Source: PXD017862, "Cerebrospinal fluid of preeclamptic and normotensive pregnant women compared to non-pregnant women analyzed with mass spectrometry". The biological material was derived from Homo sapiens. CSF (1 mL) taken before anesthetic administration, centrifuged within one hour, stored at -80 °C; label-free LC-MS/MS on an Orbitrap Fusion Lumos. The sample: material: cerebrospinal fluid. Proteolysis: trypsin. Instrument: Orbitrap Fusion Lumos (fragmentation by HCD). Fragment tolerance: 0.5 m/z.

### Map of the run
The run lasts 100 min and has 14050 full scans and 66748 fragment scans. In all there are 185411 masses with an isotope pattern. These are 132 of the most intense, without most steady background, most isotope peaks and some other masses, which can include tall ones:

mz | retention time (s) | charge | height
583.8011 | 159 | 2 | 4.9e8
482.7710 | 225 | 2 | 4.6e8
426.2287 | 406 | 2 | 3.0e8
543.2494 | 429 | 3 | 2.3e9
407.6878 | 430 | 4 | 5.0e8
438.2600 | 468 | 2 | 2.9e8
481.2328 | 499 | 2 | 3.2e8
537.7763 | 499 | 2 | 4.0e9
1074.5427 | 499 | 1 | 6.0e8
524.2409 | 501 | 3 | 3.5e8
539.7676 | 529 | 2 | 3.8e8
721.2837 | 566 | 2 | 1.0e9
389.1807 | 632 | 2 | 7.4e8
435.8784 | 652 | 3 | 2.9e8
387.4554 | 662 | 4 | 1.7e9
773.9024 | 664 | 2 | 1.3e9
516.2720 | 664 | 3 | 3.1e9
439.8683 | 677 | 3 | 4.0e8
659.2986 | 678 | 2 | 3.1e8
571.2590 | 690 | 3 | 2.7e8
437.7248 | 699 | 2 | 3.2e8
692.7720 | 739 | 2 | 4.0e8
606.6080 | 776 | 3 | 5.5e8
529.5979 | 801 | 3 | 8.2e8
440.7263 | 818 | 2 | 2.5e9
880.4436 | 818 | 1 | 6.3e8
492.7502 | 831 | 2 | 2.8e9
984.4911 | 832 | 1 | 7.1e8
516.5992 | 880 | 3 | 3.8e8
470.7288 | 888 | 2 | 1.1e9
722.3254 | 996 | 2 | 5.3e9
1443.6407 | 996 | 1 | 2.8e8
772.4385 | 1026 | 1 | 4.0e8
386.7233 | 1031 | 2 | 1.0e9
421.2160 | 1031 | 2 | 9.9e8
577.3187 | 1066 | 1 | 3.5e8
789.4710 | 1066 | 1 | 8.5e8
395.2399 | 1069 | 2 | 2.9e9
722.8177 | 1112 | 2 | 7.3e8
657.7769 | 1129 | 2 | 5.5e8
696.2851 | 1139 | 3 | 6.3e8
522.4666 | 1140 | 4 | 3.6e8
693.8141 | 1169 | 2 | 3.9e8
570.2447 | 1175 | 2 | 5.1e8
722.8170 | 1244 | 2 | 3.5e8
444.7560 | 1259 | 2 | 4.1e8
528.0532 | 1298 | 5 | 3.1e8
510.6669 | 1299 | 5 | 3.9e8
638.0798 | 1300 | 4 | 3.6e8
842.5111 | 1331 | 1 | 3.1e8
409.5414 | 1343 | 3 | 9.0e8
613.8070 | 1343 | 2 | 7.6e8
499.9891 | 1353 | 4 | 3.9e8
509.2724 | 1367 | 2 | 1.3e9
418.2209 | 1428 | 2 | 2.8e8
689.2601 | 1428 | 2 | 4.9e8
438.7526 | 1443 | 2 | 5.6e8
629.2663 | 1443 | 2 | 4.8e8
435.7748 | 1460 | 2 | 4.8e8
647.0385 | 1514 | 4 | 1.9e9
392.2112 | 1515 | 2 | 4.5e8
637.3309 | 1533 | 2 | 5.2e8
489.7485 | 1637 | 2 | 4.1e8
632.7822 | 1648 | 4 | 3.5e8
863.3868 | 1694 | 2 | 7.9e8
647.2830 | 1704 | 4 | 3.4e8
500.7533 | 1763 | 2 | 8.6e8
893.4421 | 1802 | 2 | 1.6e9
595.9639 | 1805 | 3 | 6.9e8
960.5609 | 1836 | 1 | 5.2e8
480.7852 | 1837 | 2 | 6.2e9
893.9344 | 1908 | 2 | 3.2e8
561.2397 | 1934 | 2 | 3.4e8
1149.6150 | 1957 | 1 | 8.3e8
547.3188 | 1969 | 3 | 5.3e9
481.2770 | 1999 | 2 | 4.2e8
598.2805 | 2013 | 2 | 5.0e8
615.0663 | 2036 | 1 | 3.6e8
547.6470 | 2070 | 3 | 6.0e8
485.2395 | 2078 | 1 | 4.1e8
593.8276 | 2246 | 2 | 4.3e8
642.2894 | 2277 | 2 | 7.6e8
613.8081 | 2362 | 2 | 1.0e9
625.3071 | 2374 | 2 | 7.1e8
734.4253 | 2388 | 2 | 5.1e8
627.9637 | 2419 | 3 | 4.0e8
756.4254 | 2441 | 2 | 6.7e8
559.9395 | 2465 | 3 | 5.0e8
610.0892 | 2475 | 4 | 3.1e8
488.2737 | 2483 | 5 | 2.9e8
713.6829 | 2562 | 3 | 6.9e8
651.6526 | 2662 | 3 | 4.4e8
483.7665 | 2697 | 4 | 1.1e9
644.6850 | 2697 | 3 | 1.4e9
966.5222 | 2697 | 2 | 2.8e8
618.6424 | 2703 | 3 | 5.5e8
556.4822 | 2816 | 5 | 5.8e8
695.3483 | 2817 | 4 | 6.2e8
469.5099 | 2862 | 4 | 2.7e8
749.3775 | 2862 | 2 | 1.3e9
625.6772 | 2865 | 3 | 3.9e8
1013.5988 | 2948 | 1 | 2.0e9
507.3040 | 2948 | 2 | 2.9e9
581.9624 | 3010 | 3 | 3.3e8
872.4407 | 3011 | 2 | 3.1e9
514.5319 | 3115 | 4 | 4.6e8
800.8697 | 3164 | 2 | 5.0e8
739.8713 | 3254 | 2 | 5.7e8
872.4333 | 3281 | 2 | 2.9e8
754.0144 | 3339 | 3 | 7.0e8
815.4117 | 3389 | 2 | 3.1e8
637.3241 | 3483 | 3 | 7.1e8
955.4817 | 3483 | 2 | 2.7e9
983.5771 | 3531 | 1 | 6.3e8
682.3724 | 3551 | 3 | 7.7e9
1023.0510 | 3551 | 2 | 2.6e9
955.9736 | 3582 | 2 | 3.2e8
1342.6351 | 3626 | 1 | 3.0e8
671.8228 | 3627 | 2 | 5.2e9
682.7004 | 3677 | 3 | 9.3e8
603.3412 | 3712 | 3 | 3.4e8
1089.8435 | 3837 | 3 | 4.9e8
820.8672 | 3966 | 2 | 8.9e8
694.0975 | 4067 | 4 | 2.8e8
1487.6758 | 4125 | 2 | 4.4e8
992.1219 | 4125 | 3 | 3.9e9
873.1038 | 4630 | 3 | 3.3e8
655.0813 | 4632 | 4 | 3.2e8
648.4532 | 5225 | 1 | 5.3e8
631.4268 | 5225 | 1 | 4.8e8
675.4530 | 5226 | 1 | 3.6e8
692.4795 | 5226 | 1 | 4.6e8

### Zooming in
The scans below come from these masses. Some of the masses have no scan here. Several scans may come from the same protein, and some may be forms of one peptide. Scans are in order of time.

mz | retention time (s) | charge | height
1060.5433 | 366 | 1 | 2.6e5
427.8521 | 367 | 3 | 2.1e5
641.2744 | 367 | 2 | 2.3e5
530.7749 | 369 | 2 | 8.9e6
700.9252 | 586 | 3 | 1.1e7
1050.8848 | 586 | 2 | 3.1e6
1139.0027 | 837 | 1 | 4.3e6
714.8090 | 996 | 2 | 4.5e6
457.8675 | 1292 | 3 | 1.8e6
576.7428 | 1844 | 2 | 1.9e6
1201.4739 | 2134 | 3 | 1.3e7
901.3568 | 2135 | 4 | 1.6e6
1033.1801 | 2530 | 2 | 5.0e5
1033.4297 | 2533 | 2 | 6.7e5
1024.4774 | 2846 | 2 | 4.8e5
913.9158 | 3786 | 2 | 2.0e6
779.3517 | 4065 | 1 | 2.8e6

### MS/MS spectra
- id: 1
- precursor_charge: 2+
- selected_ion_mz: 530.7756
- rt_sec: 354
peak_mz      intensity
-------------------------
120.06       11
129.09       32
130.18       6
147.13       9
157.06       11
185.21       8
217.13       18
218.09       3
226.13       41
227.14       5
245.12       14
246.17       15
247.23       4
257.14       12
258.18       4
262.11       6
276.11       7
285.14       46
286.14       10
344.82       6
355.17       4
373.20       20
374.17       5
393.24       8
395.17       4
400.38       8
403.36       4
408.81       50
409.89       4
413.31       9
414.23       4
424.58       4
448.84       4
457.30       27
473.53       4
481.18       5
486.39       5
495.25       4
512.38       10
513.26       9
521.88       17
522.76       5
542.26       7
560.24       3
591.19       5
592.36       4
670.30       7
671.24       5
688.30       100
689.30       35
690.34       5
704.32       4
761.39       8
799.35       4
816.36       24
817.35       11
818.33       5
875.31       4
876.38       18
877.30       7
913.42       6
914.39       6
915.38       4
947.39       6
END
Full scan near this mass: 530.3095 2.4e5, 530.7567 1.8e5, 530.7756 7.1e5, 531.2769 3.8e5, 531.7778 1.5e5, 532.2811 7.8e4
Matched peaks: 129.09 is y1-H2O, 147.13 is y1, 217.13 is a2, 245.12 is b2, 262.11 is y2, 355.17 is b3-H2O, 373.20 is b3, 374.17 is b3 M+1, 408.81 is y8^2, 457.30 is y9^2, 521.88 is precursor-H2O^2, 591.19 is y6, 670.30 is y7-H2O, 688.30 is y7, 689.30 is y7 M+1, 816.36 is y8, 817.35 is y8 M+1, 913.42 is y9, 914.39 is b9, 915.38 is b9 M+1
Possible sequences: {"FPKPGGSQDK": "99%"}

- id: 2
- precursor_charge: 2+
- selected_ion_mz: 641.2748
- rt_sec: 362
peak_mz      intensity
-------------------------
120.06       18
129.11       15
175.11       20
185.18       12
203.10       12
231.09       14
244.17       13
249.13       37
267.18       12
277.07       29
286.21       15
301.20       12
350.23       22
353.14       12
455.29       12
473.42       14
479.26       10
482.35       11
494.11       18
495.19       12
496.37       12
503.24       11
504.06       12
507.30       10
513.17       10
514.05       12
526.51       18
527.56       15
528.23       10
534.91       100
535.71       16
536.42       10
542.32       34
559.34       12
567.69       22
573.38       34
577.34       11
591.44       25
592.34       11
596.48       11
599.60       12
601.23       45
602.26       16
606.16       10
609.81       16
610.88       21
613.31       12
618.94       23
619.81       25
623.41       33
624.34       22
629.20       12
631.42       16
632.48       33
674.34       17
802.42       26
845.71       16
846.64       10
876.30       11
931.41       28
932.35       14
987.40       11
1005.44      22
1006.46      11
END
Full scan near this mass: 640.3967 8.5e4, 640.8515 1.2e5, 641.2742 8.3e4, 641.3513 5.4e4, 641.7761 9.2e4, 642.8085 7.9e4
Matched peaks: 129.11 is y1-H2O, 249.13 is a2, 277.07 is b2, 301.20 is y5^2, 503.24 is y8^2, 504.06 is y4, 601.23 is y5, 602.26 is y5 M+1, 632.48 is precursor-H2O^2, 876.30 is y7, 987.40 is y8-H2O, 1005.44 is y8, 1006.46 is y8 M+1
Possible sequences: {"FEEC(+57.02)DPNKDK": "99%"}

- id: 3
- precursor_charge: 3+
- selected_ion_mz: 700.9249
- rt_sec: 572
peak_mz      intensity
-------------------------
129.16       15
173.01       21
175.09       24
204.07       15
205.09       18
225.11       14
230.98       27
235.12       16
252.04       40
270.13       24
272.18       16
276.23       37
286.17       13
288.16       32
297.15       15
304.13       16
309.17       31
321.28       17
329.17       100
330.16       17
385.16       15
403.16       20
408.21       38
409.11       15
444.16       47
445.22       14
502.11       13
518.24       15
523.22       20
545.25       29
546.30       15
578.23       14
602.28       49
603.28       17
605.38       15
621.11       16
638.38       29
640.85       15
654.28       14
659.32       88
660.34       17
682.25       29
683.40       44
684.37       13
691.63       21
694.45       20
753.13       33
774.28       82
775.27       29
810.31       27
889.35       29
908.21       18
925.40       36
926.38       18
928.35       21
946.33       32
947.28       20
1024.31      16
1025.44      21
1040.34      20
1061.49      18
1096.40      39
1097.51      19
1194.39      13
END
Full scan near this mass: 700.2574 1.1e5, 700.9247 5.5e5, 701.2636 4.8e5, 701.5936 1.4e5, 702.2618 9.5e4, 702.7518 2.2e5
Matched peaks: 175.09 is y1, 252.04 is b2, 272.18 is y2, 309.17 is b3, 329.17 is y3, 408.21 is b4, 409.11 is b4 M+1, 444.16 is y4, 445.22 is y4 M+1, 523.22 is b5, 545.25 is y5, 578.23 is b11^2, 602.28 is y6, 603.28 is y6 M+1, 638.38 is b6, 659.32 is y7, 660.34 is y7 M+1, 753.13 is b7, 774.28 is y8, 775.27 is y8 M+1, 810.31 is b8, 889.35 is y9, 925.40 is y19^2 or b9, 928.35 is y10-H2O, 946.33 is y10, 947.28 is y10 M+1, 1040.34 is b10, 1061.49 is y11, 1194.39 is b12-H2O
Possible sequences: {"NHGVDDDGDDDGDDGGTDGPR": "99%"}

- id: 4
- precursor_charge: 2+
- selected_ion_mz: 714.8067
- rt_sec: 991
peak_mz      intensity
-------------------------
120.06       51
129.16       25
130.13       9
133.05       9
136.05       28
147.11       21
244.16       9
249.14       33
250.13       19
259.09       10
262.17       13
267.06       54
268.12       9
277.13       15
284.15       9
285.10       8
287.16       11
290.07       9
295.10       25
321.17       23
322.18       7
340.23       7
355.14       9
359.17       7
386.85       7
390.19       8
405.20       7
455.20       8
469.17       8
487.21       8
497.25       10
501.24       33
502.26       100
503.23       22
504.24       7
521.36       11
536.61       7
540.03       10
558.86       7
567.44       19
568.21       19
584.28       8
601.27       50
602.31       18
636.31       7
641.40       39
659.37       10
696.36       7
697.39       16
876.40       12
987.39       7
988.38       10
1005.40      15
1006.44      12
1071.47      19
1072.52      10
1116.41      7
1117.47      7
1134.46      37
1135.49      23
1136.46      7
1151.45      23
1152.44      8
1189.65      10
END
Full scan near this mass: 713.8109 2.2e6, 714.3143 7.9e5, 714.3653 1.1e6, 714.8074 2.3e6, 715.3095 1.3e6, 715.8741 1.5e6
Against scan 2, this peptide measures about 147.06 Da heavier. The peaks in common include scan 2's y4, y5, y7 and y8.
Matched peaks: 129.16 is y1-H2O, 147.11 is y1, 244.16 is y2-H2O, 262.17 is y2, 267.06 is a2, 277.13 is b2-H2O, 295.10 is b2, 359.17 is y6^2, 390.19 is y3, 487.21 is y4-NH3, 504.24 is y4, 558.86 is y9-H2O^2, 568.21 is y9^2, 601.27 is y5, 602.31 is y5 M+1, 641.40 is y10^2, 876.40 is y7, 987.39 is y8-H2O, 988.38 is y8-NH3, 1005.40 is y8, 1006.44 is y8 M+1, 1116.41 is y9-H2O, 1134.46 is y9, 1135.49 is y9 M+1
Possible sequences: {"FFEEC(+57.02)DPNKDK": "99%"}

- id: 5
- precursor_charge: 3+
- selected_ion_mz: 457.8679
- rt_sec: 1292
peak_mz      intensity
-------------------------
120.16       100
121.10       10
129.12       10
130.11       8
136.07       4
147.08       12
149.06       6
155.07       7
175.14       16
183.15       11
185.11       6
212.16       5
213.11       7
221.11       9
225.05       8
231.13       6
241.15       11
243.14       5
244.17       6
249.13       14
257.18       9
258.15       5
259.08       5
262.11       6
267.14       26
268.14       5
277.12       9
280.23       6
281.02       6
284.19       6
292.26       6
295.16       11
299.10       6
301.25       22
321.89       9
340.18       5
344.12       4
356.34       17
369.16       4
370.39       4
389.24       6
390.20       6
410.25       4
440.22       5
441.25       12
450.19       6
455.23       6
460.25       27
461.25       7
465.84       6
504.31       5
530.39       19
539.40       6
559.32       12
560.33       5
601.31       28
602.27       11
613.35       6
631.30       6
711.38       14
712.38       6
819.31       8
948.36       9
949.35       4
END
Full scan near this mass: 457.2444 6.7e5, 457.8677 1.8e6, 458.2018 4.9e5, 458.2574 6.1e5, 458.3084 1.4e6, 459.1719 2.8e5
Against scan 4, this peptide measures about 57.02 Da lighter. Recurring here: scan 4's b2, y1, y2, y4 and y5. Moved by the same mass, divided by the ion's charge: that scan's y7 to 819.31, y8 to 948.36, y9^2 to 539.40.
Matched peaks: 120.16 is Imm-F, 129.12 is y1-H2O, 147.08 is y1, 262.11 is y2, 267.14 is a2, 277.12 is b2-H2O, 295.16 is b2, 301.25 is y5^2, 410.25 is y7^2, 504.31 is y4, 530.39 is y9-H2O^2, 539.40 is y9^2, 601.31 is y5, 602.27 is y5 M+1, 819.31 is y7, 948.36 is y8, 949.35 is y8 M+1
Possible sequences: {"FFEECDPNKDK": "99%"}

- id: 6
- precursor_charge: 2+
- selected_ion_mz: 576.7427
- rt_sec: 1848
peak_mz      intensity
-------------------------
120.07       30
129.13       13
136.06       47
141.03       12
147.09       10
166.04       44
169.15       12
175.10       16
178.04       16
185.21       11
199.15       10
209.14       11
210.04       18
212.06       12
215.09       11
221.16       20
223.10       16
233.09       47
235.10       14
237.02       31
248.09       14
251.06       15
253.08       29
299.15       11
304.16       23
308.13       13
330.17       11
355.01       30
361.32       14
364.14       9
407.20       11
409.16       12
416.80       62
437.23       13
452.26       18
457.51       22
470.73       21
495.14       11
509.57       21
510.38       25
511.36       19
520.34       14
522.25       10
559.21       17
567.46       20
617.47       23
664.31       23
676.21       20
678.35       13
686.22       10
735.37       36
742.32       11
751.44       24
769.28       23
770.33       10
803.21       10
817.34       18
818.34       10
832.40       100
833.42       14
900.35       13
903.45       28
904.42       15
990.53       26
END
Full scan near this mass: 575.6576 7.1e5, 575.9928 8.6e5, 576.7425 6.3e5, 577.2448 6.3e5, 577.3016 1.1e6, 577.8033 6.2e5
Matched peaks: 120.07 is Imm-F, 166.04 is y1, 209.14 is a2, 235.10 is y2-H2O, 237.02 is b2, 253.08 is y2, 308.13 is b3, 407.20 is b4, 522.25 is b5, 769.28 is b7, 770.33 is b7 M+1, 900.35 is b8
Possible sequences: {"VHAVDSC(+57.02)MSF": "99%"}

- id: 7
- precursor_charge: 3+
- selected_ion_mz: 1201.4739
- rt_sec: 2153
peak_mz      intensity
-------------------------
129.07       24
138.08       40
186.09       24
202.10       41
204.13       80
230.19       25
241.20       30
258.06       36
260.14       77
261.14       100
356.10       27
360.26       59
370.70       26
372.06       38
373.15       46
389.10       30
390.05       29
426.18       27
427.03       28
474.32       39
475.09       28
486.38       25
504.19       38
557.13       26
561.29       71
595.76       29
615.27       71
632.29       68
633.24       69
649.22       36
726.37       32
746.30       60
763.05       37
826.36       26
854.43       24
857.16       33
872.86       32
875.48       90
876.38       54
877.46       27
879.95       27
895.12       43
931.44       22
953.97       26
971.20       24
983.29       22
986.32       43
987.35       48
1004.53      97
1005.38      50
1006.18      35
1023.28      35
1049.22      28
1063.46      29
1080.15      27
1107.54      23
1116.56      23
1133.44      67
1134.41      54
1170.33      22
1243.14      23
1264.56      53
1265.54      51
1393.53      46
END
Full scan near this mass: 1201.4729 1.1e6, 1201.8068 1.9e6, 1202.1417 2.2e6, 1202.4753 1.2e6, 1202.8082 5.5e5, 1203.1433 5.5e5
Matched peaks: 129.07 is y1-H2O, 260.14 is b2, 261.14 is y2, 360.26 is y3, 389.10 is b3, 474.32 is y4, 504.19 is b4, 561.29 is y5, 632.29 is y6, 633.24 is b5, 746.30 is y7, 875.48 is y8, 876.38 is y8 M+1, 895.12 is b7, 1004.53 is y9, 1005.38 is y9 M+1, 1023.28 is b8, 1063.46 is b9-NH3, 1080.15 is b9, 1116.56 is y10-NH3, 1133.44 is y10, 1134.41 is y10 M+1, 1170.33 is b20^2, 1264.56 is y11, 1265.54 is y11 M+1, 1393.53 is y12
Possible sequences: {"MQEDEFDQGNQEQEDNSNAEMEEENASNVNK": "99%"}

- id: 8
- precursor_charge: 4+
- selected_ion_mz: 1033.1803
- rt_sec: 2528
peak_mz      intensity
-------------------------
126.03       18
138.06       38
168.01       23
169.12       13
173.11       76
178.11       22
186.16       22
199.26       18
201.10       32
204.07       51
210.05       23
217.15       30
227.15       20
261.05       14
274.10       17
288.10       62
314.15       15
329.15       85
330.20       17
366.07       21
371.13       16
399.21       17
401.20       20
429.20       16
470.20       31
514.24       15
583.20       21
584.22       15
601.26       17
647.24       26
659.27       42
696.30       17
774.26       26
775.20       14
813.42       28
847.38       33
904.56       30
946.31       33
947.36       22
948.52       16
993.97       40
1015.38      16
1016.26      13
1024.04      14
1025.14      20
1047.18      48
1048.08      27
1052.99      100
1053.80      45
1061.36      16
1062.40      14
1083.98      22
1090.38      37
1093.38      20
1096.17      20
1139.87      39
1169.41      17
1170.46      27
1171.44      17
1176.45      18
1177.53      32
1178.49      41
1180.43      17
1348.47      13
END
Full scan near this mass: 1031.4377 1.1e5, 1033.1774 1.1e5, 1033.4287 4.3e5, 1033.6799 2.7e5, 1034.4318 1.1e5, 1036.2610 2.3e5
Matched peaks: 173.11 is a2, 201.10 is b2, 288.10 is b3, 329.15 is y3, 399.21 is b4-H2O, 470.20 is b5-H2O, 583.20 is b6-H2O, 601.26 is b6, 659.27 is y7, 696.30 is b7-H2O, 774.26 is y8, 775.20 is y8 M+1, 847.38 is y17^2, 946.31 is y10, 947.36 is y10 M+1, 993.97 is y20^2, 1015.38 is b19^2, 1024.04 is b29^3, 1052.99 is y31^3, 1061.36 is y11, 1062.40 is y11 M+1, 1169.41 is b22^2, 1176.45 is y12, 1177.53 is y23^2, 1348.47 is y14
Possible sequences: {"TVSEALLMEPTDDGN(+0.98)TTPRNHGVDDDGDDDGDDGGTDGPR": "45%", "TVSEALLMEPTDDGNTTPRNHGVDDDGDDDGDDGGTDGPR selected as M+1": "20%", "TVSEALLMEPTDDGNTTPRN(+0.98)HGVDDDGDDDGDDGGTDGPR": "15%", "TVSEALLMEPTDDGNTTPR(+0.98)NHGVDDDGDDDGDDGGTDGPR": "5%"}

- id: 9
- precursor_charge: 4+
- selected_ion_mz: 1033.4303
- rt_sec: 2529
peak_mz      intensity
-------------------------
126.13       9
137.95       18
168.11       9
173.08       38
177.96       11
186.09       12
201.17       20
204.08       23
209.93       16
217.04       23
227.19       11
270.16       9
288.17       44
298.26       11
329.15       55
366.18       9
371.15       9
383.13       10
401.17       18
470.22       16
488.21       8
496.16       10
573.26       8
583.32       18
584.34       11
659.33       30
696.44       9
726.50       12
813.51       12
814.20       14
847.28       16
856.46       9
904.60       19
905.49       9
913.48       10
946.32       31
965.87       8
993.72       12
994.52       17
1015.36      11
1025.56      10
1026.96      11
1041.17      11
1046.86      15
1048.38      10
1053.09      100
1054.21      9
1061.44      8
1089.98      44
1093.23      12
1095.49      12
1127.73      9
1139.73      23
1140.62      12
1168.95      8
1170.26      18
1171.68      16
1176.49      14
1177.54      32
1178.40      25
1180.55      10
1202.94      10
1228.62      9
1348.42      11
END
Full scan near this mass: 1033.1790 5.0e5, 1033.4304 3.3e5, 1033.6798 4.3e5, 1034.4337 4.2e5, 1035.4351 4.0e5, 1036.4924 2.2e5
Matched peaks: 173.08 is a2, 201.17 is b2, 270.16 is b3-H2O, 288.17 is b3, 329.15 is y3, 470.22 is b5-H2O, 488.21 is b5, 583.32 is b6-H2O, 659.33 is y7, 696.44 is b7-H2O, 946.32 is y10, 1061.44 is y11, 1095.49 is y32^3, 1176.49 is y12, 1177.54 is y23^2, 1348.42 is y14
Possible sequences: {"TVSEALLMEPTDDGNTTPRNHGVDDDGDDDGDDGGTDGPR selected as M+2": "35%", "TVSEALLMEPTDDGN(+0.98)TTPRNHGVDDDGDDDGDDGGTDGPR selected as M+1": "25%", "TVSEALLMEPTDDGNTTPRN(+0.98)HGVDDDGDDDGDDGGTDGPR selected as M+1": "25%"}
A deamidated peptide is hard to tell from a heavier isotope of the unmodified one.

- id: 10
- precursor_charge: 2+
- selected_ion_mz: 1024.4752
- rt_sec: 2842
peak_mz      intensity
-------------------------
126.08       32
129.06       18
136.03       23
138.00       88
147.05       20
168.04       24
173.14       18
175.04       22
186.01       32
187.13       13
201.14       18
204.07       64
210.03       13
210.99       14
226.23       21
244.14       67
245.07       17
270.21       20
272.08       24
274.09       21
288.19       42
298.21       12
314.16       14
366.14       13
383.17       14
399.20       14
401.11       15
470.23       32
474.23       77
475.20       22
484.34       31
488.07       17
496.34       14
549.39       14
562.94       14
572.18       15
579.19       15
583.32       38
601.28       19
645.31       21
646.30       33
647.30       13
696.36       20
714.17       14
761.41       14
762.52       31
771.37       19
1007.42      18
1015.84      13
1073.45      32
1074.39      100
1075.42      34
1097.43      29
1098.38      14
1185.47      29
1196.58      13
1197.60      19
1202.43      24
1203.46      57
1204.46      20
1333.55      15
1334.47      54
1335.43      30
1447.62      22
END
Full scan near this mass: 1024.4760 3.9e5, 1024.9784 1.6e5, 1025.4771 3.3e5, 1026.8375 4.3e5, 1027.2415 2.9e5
Matched peaks: 173.14 is a2, 175.04 is y1, 201.14 is b2, 270.21 is b3-H2O, 272.08 is y2, 288.19 is b3, 399.20 is b4-H2O, 470.23 is b5-H2O, 474.23 is y4, 475.20 is y4 M+1, 488.07 is b5, 572.18 is y5-NH3, 583.32 is b6-H2O, 601.28 is b6, 646.30 is y6, 647.30 is y6 M+1, 696.36 is b7-H2O, 761.41 is y7, 1074.39 is y10, 1075.42 is y10 M+1, 1185.47 is y11-H2O, 1203.46 is y11, 1204.46 is y11 M+1, 1334.47 is y12, 1335.43 is y12 M+1, 1447.62 is y13
Possible sequences: {"TVSEALLMEPTDDGN(+0.98)TTPR": "95%"}

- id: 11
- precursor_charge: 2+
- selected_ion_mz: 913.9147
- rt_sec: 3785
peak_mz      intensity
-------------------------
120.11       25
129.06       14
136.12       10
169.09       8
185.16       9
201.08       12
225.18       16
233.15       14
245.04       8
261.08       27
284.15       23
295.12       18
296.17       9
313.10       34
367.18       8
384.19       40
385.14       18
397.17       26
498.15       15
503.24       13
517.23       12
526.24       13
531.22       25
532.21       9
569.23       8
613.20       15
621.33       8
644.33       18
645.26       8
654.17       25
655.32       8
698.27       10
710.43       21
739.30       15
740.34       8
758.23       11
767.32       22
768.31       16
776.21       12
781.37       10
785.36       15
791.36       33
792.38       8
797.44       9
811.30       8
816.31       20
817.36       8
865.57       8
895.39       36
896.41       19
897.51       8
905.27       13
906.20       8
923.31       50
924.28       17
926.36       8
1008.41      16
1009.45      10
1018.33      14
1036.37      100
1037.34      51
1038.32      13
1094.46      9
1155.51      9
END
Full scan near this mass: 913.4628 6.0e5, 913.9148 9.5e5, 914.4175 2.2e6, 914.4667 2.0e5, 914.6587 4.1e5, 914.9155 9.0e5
Matched peaks: 120.11 is Imm-F, 136.12 is Imm-Y, 225.18 is b2, 261.08 is y2, 498.15 is b5, 613.20 is b6, 710.43 is b13^2, 758.23 is b7-H2O, 776.21 is b7, 791.36 is y7, 792.38 is y7 M+1, 923.31 is b8, 924.28 is b8 M+1, 1008.41 is a9, 1018.33 is b9-H2O, 1036.37 is b9, 1037.34 is b9 M+1
Possible sequences: {"HSASDDYFIPSQAFLE": "99%"}

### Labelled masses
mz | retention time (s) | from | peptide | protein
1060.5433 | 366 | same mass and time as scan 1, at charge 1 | FPKPGGSQDK | SCG3
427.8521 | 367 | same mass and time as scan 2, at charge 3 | FEEC(+57.02)DPNKDK | SPARCL1
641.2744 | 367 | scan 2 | FEEC(+57.02)DPNKDK | SPARCL1
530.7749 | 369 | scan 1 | FPKPGGSQDK | SCG3
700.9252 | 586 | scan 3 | NHGVDDDGDDDGDDGGTDGPR | SPARCL1
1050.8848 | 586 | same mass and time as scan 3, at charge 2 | NHGVDDDGDDDGDDGGTDGPR | SPARCL1
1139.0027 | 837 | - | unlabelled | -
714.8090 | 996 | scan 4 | FFEEC(+57.02)DPNKDK | SPARCL1
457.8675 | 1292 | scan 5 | FFEECDPNKDK | SPARCL1
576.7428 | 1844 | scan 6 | VHAVDSC(+57.02)MSF | SPARCL1
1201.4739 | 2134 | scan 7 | MQEDEFDQGNQEQEDNSNAEMEEENASNVNK | SPARCL1
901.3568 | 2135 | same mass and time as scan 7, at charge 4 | MQEDEFDQGNQEQEDNSNAEMEEENASNVNK | SPARCL1
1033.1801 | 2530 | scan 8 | TVSEALLMEPTDDGN(+0.98)TTPRNHGVDDDGDDDGDDGGTDGPR (modification uncertain) | SPARCL1
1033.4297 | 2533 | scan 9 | TVSEALLMEPTDDGNTTPRNHGVDDDGDDDGDDGGTDGPR selected as M+2 (uncertain) | SPARCL1
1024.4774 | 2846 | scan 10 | TVSEALLMEPTDDGN(+0.98)TTPR | SPARCL1
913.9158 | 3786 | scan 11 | HSASDDYFIPSQAFLE | SPARCL1
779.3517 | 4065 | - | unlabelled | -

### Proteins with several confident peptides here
- Scans 2, 3, 4, 5, 6, 7, 8, 9, 10 and 11: 8 peptides of SPARC-like protein 1 (SPARCL1, Q14515). These scans cover residues 256-286, 315-370, 427-436 and 630-640 of its 664 residues.